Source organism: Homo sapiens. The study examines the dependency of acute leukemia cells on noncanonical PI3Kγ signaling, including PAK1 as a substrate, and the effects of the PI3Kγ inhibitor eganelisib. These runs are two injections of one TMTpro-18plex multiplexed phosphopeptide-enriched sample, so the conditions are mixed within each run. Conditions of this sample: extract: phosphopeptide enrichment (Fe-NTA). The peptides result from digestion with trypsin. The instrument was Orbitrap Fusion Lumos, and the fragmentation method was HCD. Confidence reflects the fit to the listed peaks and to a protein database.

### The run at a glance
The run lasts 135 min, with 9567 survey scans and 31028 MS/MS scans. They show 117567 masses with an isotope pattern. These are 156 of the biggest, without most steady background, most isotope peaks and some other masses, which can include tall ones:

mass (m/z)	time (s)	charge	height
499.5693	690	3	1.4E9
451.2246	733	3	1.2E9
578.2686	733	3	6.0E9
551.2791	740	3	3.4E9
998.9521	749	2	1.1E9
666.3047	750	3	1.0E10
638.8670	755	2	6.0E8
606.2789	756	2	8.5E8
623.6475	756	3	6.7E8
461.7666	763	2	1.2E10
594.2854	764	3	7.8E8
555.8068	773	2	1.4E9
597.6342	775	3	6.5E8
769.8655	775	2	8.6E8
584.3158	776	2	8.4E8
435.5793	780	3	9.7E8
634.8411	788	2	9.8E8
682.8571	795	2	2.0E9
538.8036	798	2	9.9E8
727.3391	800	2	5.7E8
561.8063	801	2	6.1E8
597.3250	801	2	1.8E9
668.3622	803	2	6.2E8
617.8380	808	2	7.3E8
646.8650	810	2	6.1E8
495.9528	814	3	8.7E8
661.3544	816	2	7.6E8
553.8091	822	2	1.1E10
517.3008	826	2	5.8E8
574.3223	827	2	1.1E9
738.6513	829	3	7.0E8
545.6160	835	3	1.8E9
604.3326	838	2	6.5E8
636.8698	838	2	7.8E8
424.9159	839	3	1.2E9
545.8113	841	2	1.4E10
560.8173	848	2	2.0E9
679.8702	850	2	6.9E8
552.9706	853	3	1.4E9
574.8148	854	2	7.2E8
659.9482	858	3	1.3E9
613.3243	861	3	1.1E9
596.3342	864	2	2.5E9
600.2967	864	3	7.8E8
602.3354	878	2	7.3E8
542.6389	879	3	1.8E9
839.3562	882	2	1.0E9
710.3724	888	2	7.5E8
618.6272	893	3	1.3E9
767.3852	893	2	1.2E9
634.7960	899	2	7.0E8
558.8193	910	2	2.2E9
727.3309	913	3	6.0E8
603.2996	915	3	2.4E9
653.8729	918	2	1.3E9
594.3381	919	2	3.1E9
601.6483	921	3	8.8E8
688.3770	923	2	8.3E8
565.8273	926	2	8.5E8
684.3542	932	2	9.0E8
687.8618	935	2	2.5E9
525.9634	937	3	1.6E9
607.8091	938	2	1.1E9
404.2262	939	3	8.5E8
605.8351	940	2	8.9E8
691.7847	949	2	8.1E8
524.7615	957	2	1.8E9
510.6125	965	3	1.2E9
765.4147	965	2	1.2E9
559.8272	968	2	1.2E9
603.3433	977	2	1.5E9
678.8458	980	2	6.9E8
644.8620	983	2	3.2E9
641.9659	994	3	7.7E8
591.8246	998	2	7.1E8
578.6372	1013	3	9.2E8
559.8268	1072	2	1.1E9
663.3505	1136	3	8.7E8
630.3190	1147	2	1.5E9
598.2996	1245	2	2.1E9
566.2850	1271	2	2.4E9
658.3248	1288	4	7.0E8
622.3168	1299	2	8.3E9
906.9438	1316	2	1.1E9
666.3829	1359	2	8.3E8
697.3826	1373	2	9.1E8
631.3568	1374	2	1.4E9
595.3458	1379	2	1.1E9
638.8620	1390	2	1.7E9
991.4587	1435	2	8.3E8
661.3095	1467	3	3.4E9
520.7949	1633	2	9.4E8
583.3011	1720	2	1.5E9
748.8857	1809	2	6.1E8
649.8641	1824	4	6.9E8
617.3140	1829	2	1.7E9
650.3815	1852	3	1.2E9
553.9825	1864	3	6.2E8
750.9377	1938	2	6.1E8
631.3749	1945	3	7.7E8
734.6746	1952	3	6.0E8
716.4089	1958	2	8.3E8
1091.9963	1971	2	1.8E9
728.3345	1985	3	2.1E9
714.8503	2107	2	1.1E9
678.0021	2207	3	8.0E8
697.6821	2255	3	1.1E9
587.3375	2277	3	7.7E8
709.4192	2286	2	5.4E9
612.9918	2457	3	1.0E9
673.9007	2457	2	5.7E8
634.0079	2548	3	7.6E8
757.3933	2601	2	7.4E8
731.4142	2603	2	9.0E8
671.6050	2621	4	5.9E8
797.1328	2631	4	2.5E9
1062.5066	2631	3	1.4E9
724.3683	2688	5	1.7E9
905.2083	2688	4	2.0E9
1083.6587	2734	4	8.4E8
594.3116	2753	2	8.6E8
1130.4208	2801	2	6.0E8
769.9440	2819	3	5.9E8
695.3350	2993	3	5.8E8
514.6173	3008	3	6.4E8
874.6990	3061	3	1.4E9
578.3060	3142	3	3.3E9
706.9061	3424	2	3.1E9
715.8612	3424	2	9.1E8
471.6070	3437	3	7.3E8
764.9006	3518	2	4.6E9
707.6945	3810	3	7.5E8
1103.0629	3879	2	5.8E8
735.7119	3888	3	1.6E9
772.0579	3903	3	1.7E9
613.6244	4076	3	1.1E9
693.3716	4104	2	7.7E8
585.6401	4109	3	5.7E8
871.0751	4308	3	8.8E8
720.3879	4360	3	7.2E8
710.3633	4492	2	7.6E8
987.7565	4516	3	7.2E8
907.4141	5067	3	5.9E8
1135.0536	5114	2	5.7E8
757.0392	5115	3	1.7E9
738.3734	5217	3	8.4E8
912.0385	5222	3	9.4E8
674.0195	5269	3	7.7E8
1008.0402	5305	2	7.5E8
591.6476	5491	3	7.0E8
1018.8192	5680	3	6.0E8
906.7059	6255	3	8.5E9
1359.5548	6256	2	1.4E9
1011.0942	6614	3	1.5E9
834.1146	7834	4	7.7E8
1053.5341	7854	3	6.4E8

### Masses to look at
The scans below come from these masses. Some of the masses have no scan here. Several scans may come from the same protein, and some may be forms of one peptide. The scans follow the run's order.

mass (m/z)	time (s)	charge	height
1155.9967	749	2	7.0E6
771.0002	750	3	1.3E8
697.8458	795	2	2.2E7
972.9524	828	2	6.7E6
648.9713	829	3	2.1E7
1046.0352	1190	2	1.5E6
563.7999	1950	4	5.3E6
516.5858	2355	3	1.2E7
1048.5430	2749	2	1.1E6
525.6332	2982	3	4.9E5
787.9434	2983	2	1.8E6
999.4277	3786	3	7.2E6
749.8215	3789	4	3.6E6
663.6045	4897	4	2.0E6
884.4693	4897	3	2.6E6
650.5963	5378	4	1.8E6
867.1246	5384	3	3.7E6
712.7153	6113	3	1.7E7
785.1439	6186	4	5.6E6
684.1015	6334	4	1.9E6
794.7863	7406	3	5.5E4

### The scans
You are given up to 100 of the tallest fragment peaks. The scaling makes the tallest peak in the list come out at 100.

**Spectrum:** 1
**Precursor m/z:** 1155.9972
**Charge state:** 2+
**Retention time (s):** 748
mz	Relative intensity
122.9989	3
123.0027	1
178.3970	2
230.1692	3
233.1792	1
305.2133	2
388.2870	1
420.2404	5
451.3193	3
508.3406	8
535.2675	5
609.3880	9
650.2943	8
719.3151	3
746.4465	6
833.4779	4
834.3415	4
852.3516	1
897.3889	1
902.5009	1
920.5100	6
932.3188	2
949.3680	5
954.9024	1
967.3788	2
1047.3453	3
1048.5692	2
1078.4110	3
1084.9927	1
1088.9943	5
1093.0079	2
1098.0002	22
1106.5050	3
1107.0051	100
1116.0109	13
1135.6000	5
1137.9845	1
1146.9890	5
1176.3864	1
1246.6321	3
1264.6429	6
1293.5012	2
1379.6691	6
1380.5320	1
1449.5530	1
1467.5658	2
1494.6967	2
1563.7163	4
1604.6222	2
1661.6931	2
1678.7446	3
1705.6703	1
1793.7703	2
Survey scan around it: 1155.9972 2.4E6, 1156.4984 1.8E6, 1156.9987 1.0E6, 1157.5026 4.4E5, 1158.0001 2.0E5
Fragment ions: 451.3193 -> y1 +K(+304.21); 508.3406 -> y2 +G; 609.3880 -> y3 +T; 746.4465 -> y4 +H; 833.4779 -> y5 +S; 920.5100 -> y6 +S; 1048.5692 -> y7 +Q; 1135.6000 -> y8 +S; 1264.6429 -> y9 +E; 1379.6691 -> y10 +D; 1494.6967 -> y11 +D; 1661.6931 -> y12 +S(+79.97); 420.2404 -> b1 +(+304.21)-D; 535.2675 -> b2 +D; 650.2943 -> b3 +D; 932.3188 -> b5 +S(+79.97)D; 1047.3453 -> b6 +D; 1176.3864 -> b7 +E; 902.5009 -> y6-H2O; 1246.6321 -> y9-H2O; 1563.7163 -> y12-H3PO4; 1678.7446 -> y13-H3PO4; 1793.7703 -> y14-H3PO4; 897.3889 -> y14-H3PO4^2; 719.3151 -> b4-H3PO4; 834.3415 -> b5-H3PO4; 949.3680 -> b6-H3PO4; 1078.4110 -> b7-H3PO4; 1293.5012 -> b9-H3PO4; 1380.5320 -> b10-H3PO4; 1467.5658 -> b11-H3PO4; 1604.6222 -> b12-H3PO4; 1705.6703 -> b13-H3PO4; 1107.0051 -> parent-H3PO4^2; 1146.9890 -> parent-H2O^2; 305.2133 -> cleaved tag
Peptide call: (+304.21)-DDDS(+79.97)DDESQSSHTGK(+304.21), 0.99

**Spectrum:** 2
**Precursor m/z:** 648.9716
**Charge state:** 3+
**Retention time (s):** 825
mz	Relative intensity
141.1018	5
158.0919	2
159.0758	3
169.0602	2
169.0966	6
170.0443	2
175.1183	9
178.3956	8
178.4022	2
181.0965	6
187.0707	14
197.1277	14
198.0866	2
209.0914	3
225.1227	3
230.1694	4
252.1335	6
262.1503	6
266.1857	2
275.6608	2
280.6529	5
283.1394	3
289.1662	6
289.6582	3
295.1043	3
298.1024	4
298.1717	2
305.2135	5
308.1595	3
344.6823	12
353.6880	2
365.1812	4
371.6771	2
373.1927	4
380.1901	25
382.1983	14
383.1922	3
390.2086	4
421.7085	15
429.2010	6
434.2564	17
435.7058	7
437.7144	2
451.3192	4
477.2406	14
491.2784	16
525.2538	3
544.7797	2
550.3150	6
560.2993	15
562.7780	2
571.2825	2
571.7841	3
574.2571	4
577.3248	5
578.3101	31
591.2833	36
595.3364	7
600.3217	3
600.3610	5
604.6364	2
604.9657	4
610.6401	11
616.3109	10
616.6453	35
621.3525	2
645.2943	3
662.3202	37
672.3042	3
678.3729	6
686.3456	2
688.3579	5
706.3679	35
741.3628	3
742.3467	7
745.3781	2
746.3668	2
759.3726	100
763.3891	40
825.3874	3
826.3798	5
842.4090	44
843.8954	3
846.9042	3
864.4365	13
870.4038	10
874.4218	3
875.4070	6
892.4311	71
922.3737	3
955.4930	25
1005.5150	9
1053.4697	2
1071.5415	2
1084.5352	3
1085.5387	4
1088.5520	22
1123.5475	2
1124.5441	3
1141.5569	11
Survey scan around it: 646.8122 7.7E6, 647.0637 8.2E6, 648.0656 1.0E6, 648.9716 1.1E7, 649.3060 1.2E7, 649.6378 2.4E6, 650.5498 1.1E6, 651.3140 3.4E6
Fragment ions: 175.1183 -> y1 +R; 262.1503 -> y2 +S; 390.2086 -> y3 +Q; 477.2406 -> y4 +S; 591.2833 -> y5 +N; 662.3202 -> y6 +A; 759.3726 -> y7 +P; 380.1901 -> y7^2; 1053.4697 -> y9 +LT(+79.97); 434.2564 -> b1 +(+304.21)-E; 491.2784 -> b2 +G; 578.3101 -> b3 +S; 706.3679 -> b4 +Q; 763.3891 -> b5 +G; 892.4311 -> b6 +E; 1005.5150 -> b7 +L; 158.0919 -> y1-NH3; 574.2571 -> y5-NH3; 645.2943 -> y6-NH3; 741.3628 -> y7-H2O; 742.3467 -> y7-NH3; 371.6771 -> y7-NH3^2; 842.4090 -> y8-H3PO4; 922.3737 -> y8-H2O; 421.7085 -> y8-H3PO4^2; 955.4930 -> y9-H3PO4; 1084.5352 -> y10-H3PO4; 1141.5569 -> y11-H3PO4; 571.2825 -> y11-H3PO4^2; 560.2993 -> b3-H2O; 688.3579 -> b4-H2O; 745.3781 -> b5-H2O; 746.3668 -> b5-NH3; 874.4218 -> b6-H2O; 875.4070 -> b6-NH3; 1088.5520 -> b8-H3PO4; 550.3150 -> a3; 678.3729 -> a4; 864.4365 -> a6; 616.3109 -> parent-H3PO4^3; 141.1018 -> internal-PA-CO; 159.0758 -> internal-GE-CO; 169.0602 -> internal-GE-H2O; 169.0966 -> internal-PA; 187.0707 -> internal-GE; 283.1394 -> internal-PAN; 295.1043 -> internal-LT(+79.97); 305.2135 -> cleaved tag; 1085.5387 -> y10-H3PO4+i
Peptide call: (+304.21)-EGSQGELT(+79.97)PANSQSR, 0.99

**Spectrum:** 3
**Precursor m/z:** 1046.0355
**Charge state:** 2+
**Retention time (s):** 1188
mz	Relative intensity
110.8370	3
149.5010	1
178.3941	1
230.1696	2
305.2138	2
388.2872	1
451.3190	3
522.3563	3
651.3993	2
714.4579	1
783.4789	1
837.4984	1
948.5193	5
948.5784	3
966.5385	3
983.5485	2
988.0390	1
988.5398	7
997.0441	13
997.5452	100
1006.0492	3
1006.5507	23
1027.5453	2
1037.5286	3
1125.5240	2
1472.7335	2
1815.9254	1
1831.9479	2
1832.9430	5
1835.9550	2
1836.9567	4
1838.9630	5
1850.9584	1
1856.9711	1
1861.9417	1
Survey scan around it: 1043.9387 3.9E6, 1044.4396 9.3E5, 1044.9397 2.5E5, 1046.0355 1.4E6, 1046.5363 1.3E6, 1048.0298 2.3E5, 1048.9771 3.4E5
Fragment ions: 451.3190 -> y1 +K(+304.21); 522.3563 -> y2 +A; 651.3993 -> y3 +E; 837.4984 -> y5 +SV; 966.5385 -> y6 +E; 714.4579 -> b4; 1125.5240 -> b7 +S(+79.97)ED; 783.4789 -> b5-H3PO4; 1027.5453 -> b7-H3PO4; 997.0441 -> parent-H3PO4^2; 1037.5286 -> parent-NH3^2; 305.2138 -> cleaved tag
Peptide call: (+304.21)-GPVRS(+79.97)EDESVEAK(+304.21), 0.99

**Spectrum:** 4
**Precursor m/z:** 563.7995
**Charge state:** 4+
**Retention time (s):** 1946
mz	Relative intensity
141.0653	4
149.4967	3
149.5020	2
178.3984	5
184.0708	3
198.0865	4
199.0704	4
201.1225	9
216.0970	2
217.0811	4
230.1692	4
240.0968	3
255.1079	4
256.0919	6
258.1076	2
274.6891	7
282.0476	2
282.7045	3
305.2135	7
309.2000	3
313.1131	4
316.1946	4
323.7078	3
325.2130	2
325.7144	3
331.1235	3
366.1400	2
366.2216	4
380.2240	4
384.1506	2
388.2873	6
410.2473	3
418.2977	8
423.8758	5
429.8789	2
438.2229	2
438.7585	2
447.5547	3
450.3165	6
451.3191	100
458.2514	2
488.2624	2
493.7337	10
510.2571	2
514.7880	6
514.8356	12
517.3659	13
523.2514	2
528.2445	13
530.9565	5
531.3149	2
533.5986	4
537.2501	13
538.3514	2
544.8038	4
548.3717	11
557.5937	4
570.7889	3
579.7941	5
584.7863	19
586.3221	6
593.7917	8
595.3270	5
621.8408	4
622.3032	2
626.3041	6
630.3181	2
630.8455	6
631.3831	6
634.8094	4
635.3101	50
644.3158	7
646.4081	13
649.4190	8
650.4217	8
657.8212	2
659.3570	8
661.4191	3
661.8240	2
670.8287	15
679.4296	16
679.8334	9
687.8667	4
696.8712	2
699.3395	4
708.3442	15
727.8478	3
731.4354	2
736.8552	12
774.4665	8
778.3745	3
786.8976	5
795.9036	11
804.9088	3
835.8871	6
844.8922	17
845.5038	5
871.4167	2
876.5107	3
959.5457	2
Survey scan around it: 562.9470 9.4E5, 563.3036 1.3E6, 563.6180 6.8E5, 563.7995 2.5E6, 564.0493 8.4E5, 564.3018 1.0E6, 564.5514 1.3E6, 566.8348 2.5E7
Fragment ions: 451.3191 -> y1 +K(+304.21); 282.7045 -> y2^2 +L; 679.4296 -> y3 +D; 493.7337 -> b5^2; 537.2501 -> b6^2 +S; 593.7917 -> b7^2 +L; 644.3158 -> b8^2 +T; 679.8334 -> b9^2 +A; 708.3442 -> b10^2 +G; 736.8552 -> b11^2 +G; 844.8922 -> b13^2 +TD; 661.4191 -> y3-H2O; 410.2473 -> y5-H2O^2; 876.5107 -> y6-H2O; 438.7585 -> y6-H2O^2; 531.3149 -> b2-NH3; 631.3831 -> b3-H3PO4; 316.1946 -> b3-H3PO4^2; 380.2240 -> b4-H3PO4^2; 488.2624 -> b6-H3PO4^2; 528.2445 -> b6-H2O^2; 544.8038 -> b7-H3PO4^2; 584.7863 -> b7-H2O^2; 595.3270 -> b8-H3PO4^2; 635.3101 -> b8-H2O^2; 630.8455 -> b9-H3PO4^2; 670.8287 -> b9-H2O^2; 659.3570 -> b10-H3PO4^2; 699.3395 -> b10-H2O^2; 687.8667 -> b11-H3PO4^2; 727.8478 -> b11-H2O^2; 778.3745 -> b12-H2O^2; 795.9036 -> b13-H3PO4^2; 835.8871 -> b13-H2O^2; 198.0865 -> internal-GGT-H2O; 199.0704 -> internal-ES-H2O; 201.1225 -> internal-SL; 216.0970 -> internal-GGT; 217.0811 -> internal-ES; 240.0968 -> internal-QE-H2O; 258.1076 -> internal-QE; 331.1235 -> internal-GGTD; 305.2135 -> cleaved tag
Peptide call: (+304.21)-RST(+79.97)QESLTAGGTDLK(+304.21), 0.55 or (+304.21)-RS(+79.97)TQESLTAGGTDLK(+304.21), 0.45
The site of the modification is ambiguous.

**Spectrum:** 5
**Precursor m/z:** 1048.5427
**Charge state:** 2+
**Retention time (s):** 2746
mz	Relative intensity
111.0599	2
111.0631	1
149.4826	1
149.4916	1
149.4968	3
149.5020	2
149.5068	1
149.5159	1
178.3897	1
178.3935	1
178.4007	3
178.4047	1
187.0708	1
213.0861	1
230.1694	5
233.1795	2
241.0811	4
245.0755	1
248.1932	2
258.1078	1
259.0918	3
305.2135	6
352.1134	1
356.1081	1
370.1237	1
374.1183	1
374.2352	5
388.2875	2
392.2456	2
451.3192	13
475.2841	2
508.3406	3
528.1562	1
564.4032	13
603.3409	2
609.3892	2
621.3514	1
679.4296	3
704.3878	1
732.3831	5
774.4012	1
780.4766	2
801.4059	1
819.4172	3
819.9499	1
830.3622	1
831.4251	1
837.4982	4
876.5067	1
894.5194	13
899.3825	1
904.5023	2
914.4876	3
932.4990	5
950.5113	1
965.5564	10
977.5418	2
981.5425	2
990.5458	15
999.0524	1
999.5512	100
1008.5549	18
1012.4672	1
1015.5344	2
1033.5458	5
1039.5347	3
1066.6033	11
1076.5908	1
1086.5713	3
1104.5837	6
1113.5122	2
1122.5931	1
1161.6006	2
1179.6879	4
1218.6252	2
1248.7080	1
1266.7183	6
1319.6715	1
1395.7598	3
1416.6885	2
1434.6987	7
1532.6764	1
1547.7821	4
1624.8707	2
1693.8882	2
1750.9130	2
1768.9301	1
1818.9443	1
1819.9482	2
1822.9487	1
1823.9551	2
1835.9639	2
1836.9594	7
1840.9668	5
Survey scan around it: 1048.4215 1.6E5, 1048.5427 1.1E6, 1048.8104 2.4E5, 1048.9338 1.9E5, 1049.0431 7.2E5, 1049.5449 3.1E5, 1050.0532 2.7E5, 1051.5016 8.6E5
Fragment ions: 451.3192 -> y1 +K(+304.21); 564.4032 -> y2 +L; 679.4296 -> y3 +D; 780.4766 -> y4 +T; 837.4982 -> y5 +G; 894.5194 -> y6 +G; 965.5564 -> y7 +A; 1066.6033 -> y8 +T; 1179.6879 -> y9 +L; 1266.7183 -> y10 +S; 1395.7598 -> y11 +E; 1624.8707 -> y13 +TQ; 830.3622 -> b4; 1532.6764 -> b12; 876.5067 -> y6-H2O; 1248.7080 -> y10-H2O; 475.2841 -> b2-H3PO4; 603.3409 -> b3-H3PO4; 732.3831 -> b4-H3PO4; 819.4172 -> b5-H3PO4; 899.3825 -> b5-H2O; 932.4990 -> b6-H3PO4; 1012.4672 -> b6-H2O; 1033.5458 -> b7-H3PO4; 1113.5122 -> b7-H2O; 1104.5837 -> b8-H3PO4; 1161.6006 -> b9-H3PO4; 1218.6252 -> b10-H3PO4; 1319.6715 -> b11-H3PO4; 1434.6987 -> b12-H3PO4; 1547.7821 -> b13-H3PO4; 999.5512 -> parent-H3PO4^2; 1039.5347 -> parent-H2O^2; 258.1078 -> internal-QE; 305.2135 -> cleaved tag
Peptide call: (+304.21)-S(+79.97)TQESLTAGGTDLK(+304.21), 0.75 or (+304.21)-ST(+79.97)QESLTAGGTDLK(+304.21), 0.20
The site of the modification is ambiguous.

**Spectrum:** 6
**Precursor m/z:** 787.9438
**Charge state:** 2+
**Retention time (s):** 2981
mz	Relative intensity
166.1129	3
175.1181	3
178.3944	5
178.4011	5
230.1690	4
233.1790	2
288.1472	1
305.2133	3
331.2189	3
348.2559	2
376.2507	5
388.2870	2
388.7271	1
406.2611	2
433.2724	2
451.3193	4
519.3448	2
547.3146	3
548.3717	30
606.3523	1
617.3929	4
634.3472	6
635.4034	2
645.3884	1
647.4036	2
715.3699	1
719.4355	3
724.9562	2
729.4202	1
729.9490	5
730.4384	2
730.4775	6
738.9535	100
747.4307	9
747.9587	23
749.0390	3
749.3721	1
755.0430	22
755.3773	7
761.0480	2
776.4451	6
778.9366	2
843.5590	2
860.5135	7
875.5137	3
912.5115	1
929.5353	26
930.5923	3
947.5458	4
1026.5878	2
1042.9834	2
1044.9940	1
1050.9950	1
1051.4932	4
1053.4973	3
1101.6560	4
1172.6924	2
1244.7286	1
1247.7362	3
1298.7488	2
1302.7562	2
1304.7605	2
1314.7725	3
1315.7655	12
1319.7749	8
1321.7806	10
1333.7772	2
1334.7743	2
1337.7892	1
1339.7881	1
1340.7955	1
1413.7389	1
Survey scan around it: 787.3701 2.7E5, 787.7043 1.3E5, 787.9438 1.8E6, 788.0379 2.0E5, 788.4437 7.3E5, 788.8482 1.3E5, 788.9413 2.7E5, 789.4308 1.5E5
Fragment ions: 451.3193 -> y1 +K(+304.21); 548.3717 -> y2 +P; 715.3699 -> y3 +S(+79.97); 376.2507 -> b1 +(+304.21)-A; 433.2724 -> b2 +G; 547.3146 -> b3 +N; 634.3472 -> b4 +S; 747.4307 -> b5 +L; 860.5135 -> b6 +L; 617.3929 -> y3-H3PO4; 730.4775 -> y4-H3PO4; 843.5590 -> y5-H3PO4; 930.5923 -> y6-H3PO4; 1101.6560 -> y8-H3PO4; 729.4202 -> b5-H2O; 929.5353 -> b7-H3PO4; 1026.5878 -> b8-H3PO4; 348.2559 -> a1; 606.3523 -> a4; 719.4355 -> a5; 738.9535 -> parent-H3PO4^2; 778.9366 -> parent-H2O^2; 305.2133 -> cleaved tag
Peptide call: (+304.21)-AGNSLLS(+79.97)PK(+304.21), 0.99

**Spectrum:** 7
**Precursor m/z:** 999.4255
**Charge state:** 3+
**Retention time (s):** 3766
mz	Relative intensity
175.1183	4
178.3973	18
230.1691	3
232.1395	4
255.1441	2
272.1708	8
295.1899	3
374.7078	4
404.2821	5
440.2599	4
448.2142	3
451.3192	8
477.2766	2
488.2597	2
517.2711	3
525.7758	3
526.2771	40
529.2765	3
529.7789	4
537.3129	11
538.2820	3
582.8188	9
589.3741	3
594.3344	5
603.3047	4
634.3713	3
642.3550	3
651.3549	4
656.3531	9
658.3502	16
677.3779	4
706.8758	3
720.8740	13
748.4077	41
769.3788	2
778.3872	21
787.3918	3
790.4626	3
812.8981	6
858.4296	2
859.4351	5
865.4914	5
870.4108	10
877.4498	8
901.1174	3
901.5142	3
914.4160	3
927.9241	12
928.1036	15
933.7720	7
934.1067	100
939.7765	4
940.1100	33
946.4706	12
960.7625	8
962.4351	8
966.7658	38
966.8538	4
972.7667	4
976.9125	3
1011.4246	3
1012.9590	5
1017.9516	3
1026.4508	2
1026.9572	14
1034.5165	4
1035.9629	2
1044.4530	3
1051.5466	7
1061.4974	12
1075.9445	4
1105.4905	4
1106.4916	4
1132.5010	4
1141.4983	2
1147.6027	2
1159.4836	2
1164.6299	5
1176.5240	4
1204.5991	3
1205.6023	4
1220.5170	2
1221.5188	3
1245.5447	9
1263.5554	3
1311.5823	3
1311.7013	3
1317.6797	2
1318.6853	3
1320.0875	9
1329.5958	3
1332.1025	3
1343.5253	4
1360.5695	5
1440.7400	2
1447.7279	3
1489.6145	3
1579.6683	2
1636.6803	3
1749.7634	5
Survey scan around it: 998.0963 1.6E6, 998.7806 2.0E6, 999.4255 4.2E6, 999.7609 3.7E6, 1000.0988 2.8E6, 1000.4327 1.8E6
Fragment ions: 175.1183 -> y1 +R; 272.1708 -> y2 +P; 440.2599 -> y4 +PA; 537.3129 -> y5 +P; 594.3344 -> y6 +G; 651.3549 -> y7 +G; 748.4077 -> y8 +P; 374.7078 -> y8^2; 877.4498 -> y9 +E; 1044.4530 -> y10 +S(+79.97); 1159.4836 -> y11 +D; 589.3741 -> b2 +(+304.21)-QR; 295.1899 -> b2^2; 1051.5466 -> b6; 526.2771 -> b6^2; 1164.6299 -> b7 +I; 582.8188 -> b7^2; 1311.7013 -> b8 +F; 656.3531 -> b8^2; 1440.7400 -> b9 +E; 720.8740 -> b9^2; 778.3872 -> b10^2 +D; 976.9125 -> b13^2 +S(+79.97)DD; 255.1441 -> y2-NH3; 859.4351 -> y9-H2O; 946.4706 -> y10-H3PO4; 1061.4974 -> y11-H3PO4; 1176.5240 -> y12-H3PO4; 1343.5253 -> y13-H3PO4; 1034.5165 -> b6-NH3; 517.2711 -> b6-H2O^2; 1147.6027 -> b7-NH3; 769.3788 -> b10-H2O^2; 812.8981 -> b11-H3PO4^2; 870.4108 -> b12-H3PO4^2; 927.9241 -> b13-H3PO4^2; 1011.4246 -> b14-H3PO4^2; 1075.9445 -> b15-H3PO4^2; 966.7658 -> parent-H3PO4^3
Peptide call: (+304.21)-QRPSYDIFEDS(+79.97)DDS(+79.97)EPGGPPAPR, 0.99

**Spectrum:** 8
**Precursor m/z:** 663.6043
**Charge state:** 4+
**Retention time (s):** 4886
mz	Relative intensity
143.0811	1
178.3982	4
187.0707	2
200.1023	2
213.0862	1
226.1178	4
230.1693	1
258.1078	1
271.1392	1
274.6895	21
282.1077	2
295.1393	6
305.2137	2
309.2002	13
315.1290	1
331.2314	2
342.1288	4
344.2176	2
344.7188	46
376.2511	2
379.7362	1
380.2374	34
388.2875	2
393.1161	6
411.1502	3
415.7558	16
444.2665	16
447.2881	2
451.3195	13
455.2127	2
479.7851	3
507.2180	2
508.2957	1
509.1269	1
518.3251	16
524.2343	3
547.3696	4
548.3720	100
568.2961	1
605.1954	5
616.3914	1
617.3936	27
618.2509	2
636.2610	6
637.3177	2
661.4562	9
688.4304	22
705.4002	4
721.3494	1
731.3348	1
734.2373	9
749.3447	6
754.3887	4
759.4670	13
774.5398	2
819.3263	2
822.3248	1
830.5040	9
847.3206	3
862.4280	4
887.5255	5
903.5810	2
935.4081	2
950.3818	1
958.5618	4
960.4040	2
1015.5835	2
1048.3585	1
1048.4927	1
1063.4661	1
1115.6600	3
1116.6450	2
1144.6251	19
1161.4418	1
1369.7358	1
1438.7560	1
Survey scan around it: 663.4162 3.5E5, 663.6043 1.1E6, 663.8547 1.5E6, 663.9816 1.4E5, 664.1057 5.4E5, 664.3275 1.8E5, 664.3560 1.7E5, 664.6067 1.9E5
Fragment ions: 451.3195 -> y1 +K(+304.21); 548.3720 -> y2 +P; 274.6895 -> y2^2; 661.4562 -> y3 +L; 331.2314 -> y3^2; 774.5398 -> y4 +L; 903.5810 -> y5 +E; 1115.6600 -> y7 +PD; 754.3887 -> y10^2 +PQS(+79.97); 376.2511 -> b1 +(+304.21)-A; 447.2881 -> b2 +A; 518.3251 -> b3 +A; 617.3936 -> b4 +V; 688.4304 -> b5 +A; 759.4670 -> b6 +A; 830.5040 -> b7 +A; 887.5255 -> b8 +G; 958.5618 -> b9 +A; 1015.5835 -> b10 +G; 1144.6251 -> b11 +E; 1369.7358 -> b13 +PQ; 705.4002 -> y10-H3PO4^2; 1438.7560 -> b14-H3PO4; 143.0811 -> internal-AA; 187.0707 -> internal-GE; 200.1023 -> internal-AAG; 213.0862 -> internal-PD; 226.1178 -> internal-PQ; 258.1078 -> internal-AGE; 271.1392 -> internal-AAAG; 315.1290 -> internal-GAGE; 342.1288 -> internal-PDE; 393.1161 -> internal-PQS(+79.97); 455.2127 -> internal-PDEL; 509.1269 -> internal-S(+79.97)PDE; 568.2961 -> internal-PDELL; 605.1954 -> internal-PQS(+79.97)PD; 734.2373 -> internal-PQS(+79.97)PDE; 305.2137 -> cleaved tag
Peptide call: (+304.21)-AAAVAAAGAGEPQS(+79.97)PDELLPK(+304.21), 0.99

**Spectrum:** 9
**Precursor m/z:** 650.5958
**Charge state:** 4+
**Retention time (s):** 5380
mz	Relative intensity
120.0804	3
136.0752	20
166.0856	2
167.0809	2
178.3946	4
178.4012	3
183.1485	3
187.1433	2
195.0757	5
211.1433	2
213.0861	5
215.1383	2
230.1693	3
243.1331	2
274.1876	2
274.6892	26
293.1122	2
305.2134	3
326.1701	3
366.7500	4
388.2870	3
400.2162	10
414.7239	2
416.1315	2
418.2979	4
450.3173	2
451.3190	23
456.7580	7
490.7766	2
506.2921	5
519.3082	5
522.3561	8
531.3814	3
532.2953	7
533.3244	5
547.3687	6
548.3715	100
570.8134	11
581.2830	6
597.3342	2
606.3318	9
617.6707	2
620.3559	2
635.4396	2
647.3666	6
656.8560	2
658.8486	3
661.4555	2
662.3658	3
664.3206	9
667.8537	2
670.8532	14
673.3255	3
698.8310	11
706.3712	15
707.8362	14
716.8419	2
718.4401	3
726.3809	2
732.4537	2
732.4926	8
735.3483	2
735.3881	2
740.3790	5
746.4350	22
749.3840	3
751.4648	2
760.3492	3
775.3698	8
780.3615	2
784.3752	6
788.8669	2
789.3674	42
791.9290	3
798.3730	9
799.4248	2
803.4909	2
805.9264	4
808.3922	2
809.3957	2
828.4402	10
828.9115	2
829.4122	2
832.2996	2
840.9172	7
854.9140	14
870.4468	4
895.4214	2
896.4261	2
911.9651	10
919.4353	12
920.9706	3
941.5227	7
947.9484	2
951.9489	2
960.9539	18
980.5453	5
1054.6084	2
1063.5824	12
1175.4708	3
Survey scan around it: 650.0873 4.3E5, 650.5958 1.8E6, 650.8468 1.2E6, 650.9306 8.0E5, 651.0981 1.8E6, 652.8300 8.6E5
Fragment ions: 451.3190 -> y1 +K(+304.21); 548.3715 -> y2 +P; 274.6892 -> y2^2; 661.4555 -> y3 +L; 418.2979 -> b1 +(+304.21)-L; 533.3244 -> b2 +D; 647.3666 -> b3 +N; 746.4350 -> b4 +V; 980.5453 -> b6 +PH; 490.7766 -> b6^2; 581.2830 -> b7^2 +T(+79.97); 673.3255 -> b9^2 +PS; 716.8419 -> b10^2 +S; 798.3730 -> b11^2 +Y; 854.9140 -> b12^2 +I; 919.4353 -> b13^2 +E; 1063.5824 -> b7-H3PO4; 532.2953 -> b7-H3PO4^2; 664.3206 -> b9-H2O^2; 667.8537 -> b10-H3PO4^2; 707.8362 -> b10-H2O^2; 749.3840 -> b11-H3PO4^2; 789.3674 -> b11-H2O^2; 805.9264 -> b12-H3PO4^2; 870.4468 -> b13-H3PO4^2; 920.9706 -> b14-H3PO4^2; 960.9539 -> b14-H2O^2; 718.4401 -> a4; 183.1485 -> internal-LP-CO; 187.1433 -> internal-TL-CO; 211.1433 -> internal-LP; 215.1383 -> internal-TL; 243.1331 -> internal-IE; 416.1315 -> internal-PHT(+79.97); 136.0752 -> immonium Y; 305.2134 -> cleaved tag
Peptide call: (+304.21)-LDNVPHT(+79.97)PSSYIETLPK(+304.21), 0.99

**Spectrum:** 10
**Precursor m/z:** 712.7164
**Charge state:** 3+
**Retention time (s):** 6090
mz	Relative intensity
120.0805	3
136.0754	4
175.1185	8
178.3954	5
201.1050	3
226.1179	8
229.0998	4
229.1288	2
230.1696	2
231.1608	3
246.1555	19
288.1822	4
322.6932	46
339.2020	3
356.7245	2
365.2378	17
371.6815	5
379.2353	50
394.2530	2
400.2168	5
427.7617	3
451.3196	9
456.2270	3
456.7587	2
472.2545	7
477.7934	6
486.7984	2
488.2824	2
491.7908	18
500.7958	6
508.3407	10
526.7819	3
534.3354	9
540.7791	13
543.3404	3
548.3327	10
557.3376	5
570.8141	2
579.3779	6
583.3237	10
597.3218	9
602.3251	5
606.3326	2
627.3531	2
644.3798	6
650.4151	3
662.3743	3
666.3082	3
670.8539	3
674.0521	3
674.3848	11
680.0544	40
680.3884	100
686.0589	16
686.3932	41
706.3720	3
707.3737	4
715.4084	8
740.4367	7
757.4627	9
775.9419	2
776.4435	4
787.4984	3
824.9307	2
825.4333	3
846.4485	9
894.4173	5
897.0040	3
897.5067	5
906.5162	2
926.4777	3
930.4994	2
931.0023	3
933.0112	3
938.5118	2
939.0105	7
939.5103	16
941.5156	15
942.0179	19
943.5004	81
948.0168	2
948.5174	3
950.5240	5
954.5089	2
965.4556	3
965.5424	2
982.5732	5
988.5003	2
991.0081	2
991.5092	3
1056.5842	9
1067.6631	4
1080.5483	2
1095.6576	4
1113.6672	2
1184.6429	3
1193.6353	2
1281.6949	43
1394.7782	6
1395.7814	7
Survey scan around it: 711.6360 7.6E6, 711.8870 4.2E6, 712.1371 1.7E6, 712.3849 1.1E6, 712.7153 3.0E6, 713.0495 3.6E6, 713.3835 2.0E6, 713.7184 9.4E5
Fragment ions: 175.1185 -> y1 +R; 246.1555 -> y2 +A; 488.2824 -> y4 +LE; 602.3251 -> y5 +N; 715.4084 -> y6 +L; 846.4485 -> y7 +M; 943.5004 -> y8 +P; 472.2545 -> y8^2; 1056.5842 -> y9 +I; 1184.6429 -> y10 +Q; 1281.6949 -> y11 +P; 1394.7782 -> y12 +L; 231.1608 -> b1^2 +(+304.21)-R; 288.1822 -> b2^2 +N; 371.6815 -> b3^2 +S(+79.97); 1080.5483 -> b6 +LPQ; 540.7791 -> b6^2; 1193.6353 -> b7 +I; 597.3218 -> b7^2; 824.9307 -> b11^2; 229.1288 -> y2-NH3; 926.4777 -> y8-NH3; 644.3798 -> b3-H3PO4; 322.6932 -> b3-H3PO4^2; 757.4627 -> b4-H3PO4; 379.2353 -> b4-H3PO4^2; 427.7617 -> b5-H3PO4^2; 982.5732 -> b6-H3PO4; 491.7908 -> b6-H3PO4^2; 1095.6576 -> b7-H3PO4; 548.3327 -> b7-H3PO4^2; 662.3743 -> b9-H3PO4^2; 775.9419 -> b11-H3PO4^2; 897.0040 -> b13-H3PO4^2; 680.0544 -> parent-H3PO4^3; 201.1050 -> internal-PM-CO; 226.1179 -> internal-PQ; 229.0998 -> internal-PM; 339.2020 -> internal-LPQ; 456.2270 -> internal-PMLN; 776.4435 -> b11-H3PO4^2+i; 825.4333 -> b11^2+i; 897.5067 -> b13-H3PO4^2+i; 1395.7814 -> y12+i
Peptide call: (+304.21)-RNS(+79.97)LPQIPMLNLEAR, 0.99

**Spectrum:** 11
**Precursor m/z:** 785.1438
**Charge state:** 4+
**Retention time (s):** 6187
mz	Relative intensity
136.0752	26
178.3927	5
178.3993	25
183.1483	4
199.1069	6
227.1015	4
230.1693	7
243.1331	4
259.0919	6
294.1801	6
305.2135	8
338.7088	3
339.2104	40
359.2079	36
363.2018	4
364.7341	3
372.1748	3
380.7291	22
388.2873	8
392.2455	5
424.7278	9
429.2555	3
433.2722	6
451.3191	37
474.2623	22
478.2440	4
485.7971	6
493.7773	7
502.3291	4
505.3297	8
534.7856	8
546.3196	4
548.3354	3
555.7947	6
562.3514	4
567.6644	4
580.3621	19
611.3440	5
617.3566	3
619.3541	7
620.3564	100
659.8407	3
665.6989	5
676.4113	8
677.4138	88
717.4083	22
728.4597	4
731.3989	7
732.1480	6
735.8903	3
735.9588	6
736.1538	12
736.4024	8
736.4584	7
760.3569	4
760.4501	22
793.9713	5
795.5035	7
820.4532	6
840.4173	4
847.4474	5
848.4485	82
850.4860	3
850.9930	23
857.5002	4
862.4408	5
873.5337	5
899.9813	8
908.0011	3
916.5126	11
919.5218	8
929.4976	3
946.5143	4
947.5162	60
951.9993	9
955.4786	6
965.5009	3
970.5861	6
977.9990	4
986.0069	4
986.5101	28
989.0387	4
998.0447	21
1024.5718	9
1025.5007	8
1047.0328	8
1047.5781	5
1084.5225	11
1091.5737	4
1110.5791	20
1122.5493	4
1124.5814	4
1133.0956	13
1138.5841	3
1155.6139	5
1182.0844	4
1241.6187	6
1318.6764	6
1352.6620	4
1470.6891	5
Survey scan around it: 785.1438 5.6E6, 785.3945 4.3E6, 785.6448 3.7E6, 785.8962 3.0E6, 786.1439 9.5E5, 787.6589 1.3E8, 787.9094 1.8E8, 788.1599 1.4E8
Fragment ions: 451.3191 -> y1 +K(+304.21); 580.3621 -> y2 +E; 677.4138 -> y3 +P; 339.2104 -> y3^2; 534.7856 -> y6^2 +PLT(+79.97); 392.2455 -> b1 +(+304.21)-S; 505.3297 -> b2 +L; 620.3564 -> b3 +D; 717.4083 -> b4 +P; 848.4485 -> b5 +M; 947.5162 -> b6 +V; 1110.5791 -> b7 +Y; 1241.6187 -> b8 +M; 1470.6891 -> b10 +ND; 951.9993 -> b11^2 +K(+304.21); 562.3514 -> y2-H2O; 760.4501 -> y4-H3PO4; 840.4173 -> y4-H2O; 380.7291 -> y4-H3PO4^2; 873.5337 -> y5-H3PO4; 970.5861 -> y6-H3PO4; 485.7971 -> y6-H3PO4^2; 899.9813 -> y10-H3PO4^2; 965.5009 -> y11-H3PO4^2; 1047.0328 -> y12-H3PO4^2; 929.4976 -> b6-H2O; 986.5101 -> b12-H3PO4^2; 1091.5737 -> b14-H3PO4^2; 1182.0844 -> b15-H3PO4^2; 820.4532 -> a5; 919.5218 -> a6; 199.1069 -> internal-PE-CO; 227.1015 -> internal-PE; 548.3354 -> internal-DK(+304.21); 136.0752 -> immonium Y; 305.2135 -> cleaved tag
Peptide call: (+304.21)-SLDPMVYMNDK(+304.21)S(+79.97)PLT(+79.97)PEK(+304.21), 0.98

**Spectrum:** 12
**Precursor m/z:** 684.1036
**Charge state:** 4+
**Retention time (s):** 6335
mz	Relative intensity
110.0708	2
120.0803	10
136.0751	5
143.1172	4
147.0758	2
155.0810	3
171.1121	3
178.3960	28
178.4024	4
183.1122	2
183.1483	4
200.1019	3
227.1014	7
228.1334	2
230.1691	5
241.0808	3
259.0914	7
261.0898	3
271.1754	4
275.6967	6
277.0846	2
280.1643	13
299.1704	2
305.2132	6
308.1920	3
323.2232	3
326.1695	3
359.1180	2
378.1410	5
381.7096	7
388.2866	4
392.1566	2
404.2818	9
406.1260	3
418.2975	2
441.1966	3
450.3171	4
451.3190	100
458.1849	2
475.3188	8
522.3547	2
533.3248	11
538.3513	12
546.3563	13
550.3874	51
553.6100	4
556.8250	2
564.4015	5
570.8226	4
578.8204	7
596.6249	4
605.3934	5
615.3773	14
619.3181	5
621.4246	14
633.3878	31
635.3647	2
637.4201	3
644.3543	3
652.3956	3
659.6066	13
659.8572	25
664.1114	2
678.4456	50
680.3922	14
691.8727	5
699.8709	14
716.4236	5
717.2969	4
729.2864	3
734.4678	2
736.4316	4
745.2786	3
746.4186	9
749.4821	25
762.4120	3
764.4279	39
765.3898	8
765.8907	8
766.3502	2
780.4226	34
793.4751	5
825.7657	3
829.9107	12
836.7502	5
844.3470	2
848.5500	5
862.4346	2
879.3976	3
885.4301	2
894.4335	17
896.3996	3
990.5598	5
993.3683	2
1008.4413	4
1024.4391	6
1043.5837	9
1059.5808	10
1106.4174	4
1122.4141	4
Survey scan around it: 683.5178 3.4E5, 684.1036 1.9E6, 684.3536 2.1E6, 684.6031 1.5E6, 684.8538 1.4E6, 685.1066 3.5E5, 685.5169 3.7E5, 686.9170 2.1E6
Fragment ions: 451.3190 -> y1 +K(+304.21); 550.3874 -> y2 +V; 275.6967 -> y2^2; 621.4246 -> y3 +A; 678.4456 -> y4 +G; 749.4821 -> y5 +A; 848.5500 -> y6 +V; 404.2818 -> b1 +(+304.21)-V; 475.3188 -> b2 +A; 546.3563 -> b3 +A; 633.3878 -> b4 +S; 780.4226 -> b5 +M(+15.99); 990.5598 -> b7 +PL; 615.3773 -> b4-H2O; 716.4236 -> b5-CH4SO; 762.4120 -> b5-H2O; 1059.5808 -> b8-H3PO4; 605.3934 -> a4; 659.6066 -> parent-H3PO4^4; 143.1172 -> internal-VA-CO; 155.0810 -> internal-PG; 171.1121 -> internal-VA; 200.1019 -> internal-AGA; 228.1334 -> internal-VAG; 241.0808 -> internal-EE-H2O; 259.0914 -> internal-EE; 261.0898 -> internal-ME; 299.1704 -> internal-VAGA; 378.1410 -> internal-PLS(+79.97); 305.2132 -> cleaved tag; 659.8572 -> parent-H3PO4^4+i
Peptide call: (+304.21)-VAASM(+15.99)PLS(+79.97)PGGQMEEVAGAVK(+304.21), 0.75 or (+304.21)-VAASMPLS(+79.97)PGGQM(+15.99)EEVAGAVK(+304.21), 0.25
The site of the modification is ambiguous.

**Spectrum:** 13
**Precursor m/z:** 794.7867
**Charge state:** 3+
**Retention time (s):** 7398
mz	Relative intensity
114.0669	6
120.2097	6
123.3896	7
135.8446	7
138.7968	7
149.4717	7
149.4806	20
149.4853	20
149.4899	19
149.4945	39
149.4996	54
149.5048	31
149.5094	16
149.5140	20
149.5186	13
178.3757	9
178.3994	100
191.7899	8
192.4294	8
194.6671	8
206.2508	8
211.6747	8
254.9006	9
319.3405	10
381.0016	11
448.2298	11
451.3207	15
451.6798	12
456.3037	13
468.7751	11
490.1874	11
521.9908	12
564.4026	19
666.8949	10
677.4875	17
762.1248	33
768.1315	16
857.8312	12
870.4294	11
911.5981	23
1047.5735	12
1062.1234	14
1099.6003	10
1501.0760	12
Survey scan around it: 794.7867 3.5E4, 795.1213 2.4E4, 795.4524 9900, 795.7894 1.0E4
Fragment ions: 451.3207 -> y1 +K(+304.21); 564.4026 -> y2 +L; 677.4875 -> y3 +L; 911.5981 -> y5 +PH; 456.3037 -> y5^2; 870.4294 -> b5; 1047.5735 -> b7-H3PO4; 762.1248 -> parent-H3PO4^3
Peptide call: (+304.21)-VLS(+79.97)GEFQIVNPHLLK(+304.21), 0.90

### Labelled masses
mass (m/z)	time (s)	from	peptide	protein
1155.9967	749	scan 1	(+304.21)-DDDS(+79.97)DDESQSSHTGK(+304.21)	UFL1
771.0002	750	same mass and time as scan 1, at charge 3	(+304.21)-DDDS(+79.97)DDESQSSHTGK(+304.21)	UFL1
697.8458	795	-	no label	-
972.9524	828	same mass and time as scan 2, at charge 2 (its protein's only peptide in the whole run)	(+304.21)-EGSQGELT(+79.97)PANSQSR	GPS1 (rests on one peptide)
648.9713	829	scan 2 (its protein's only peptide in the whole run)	(+304.21)-EGSQGELT(+79.97)PANSQSR	GPS1 (rests on one peptide)
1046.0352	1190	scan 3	(+304.21)-GPVRS(+79.97)EDESVEAK(+304.21)	KMT2B
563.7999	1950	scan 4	(+304.21)-RST(+79.97)QESLTAGGTDLK(+304.21) (site uncertain)	LRRC41
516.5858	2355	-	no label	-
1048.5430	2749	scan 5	(+304.21)-S(+79.97)TQESLTAGGTDLK(+304.21) (site uncertain)	LRRC41
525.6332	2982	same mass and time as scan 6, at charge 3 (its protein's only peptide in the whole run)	(+304.21)-AGNSLLS(+79.97)PK(+304.21)	VAV3 (rests on one peptide)
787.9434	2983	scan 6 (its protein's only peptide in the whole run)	(+304.21)-AGNSLLS(+79.97)PK(+304.21)	VAV3 (rests on one peptide)
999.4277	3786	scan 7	(+304.21)-QRPSYDIFEDS(+79.97)DDS(+79.97)EPGGPPAPR	KMT2B
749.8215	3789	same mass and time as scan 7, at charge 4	(+304.21)-QRPSYDIFEDS(+79.97)DDS(+79.97)EPGGPPAPR	KMT2B
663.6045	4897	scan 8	(+304.21)-AAAVAAAGAGEPQS(+79.97)PDELLPK(+304.21)	TOMM22
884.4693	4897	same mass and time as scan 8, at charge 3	(+304.21)-AAAVAAAGAGEPQS(+79.97)PDELLPK(+304.21)	TOMM22
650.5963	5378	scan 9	(+304.21)-LDNVPHT(+79.97)PSSYIETLPK(+304.21)	NAP1L4
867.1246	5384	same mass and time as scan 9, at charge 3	(+304.21)-LDNVPHT(+79.97)PSSYIETLPK(+304.21)	NAP1L4
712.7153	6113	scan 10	(+304.21)-RNS(+79.97)LPQIPMLNLEAR	PTK2B
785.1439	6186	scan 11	(+304.21)-SLDPMVYMNDK(+304.21)S(+79.97)PLT(+79.97)PEK(+304.21)	PTK2B
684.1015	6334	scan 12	(+304.21)-VAASM(+15.99)PLS(+79.97)PGGQMEEVAGAVK(+304.21) (site uncertain)	KMT2B
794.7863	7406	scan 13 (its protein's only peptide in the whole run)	(+304.21)-VLS(+79.97)GEFQIVNPHLLK(+304.21)	RRM1 (rests on one peptide)

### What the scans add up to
- Scans 3, 7 and 12: 3 peptides of Histone-lysine N-methyltransferase 2B (KMT2B, Q9UMN6). These scans cover residues 814-834, 840-852 and 1082-1104 of its 2715 residues.
- Scans 4 and 5: 2 peptides of Leucine-rich repeat-containing protein 41 (LRRC41, Q15345). These scans cover residues 325-339 of its 812 residues.
- Scans 10 and 11: 2 peptides of Protein-tyrosine kinase 2-beta (PTK2B, Q14289). These scans cover residues 373-387 and 828-845 of its 1009 residues.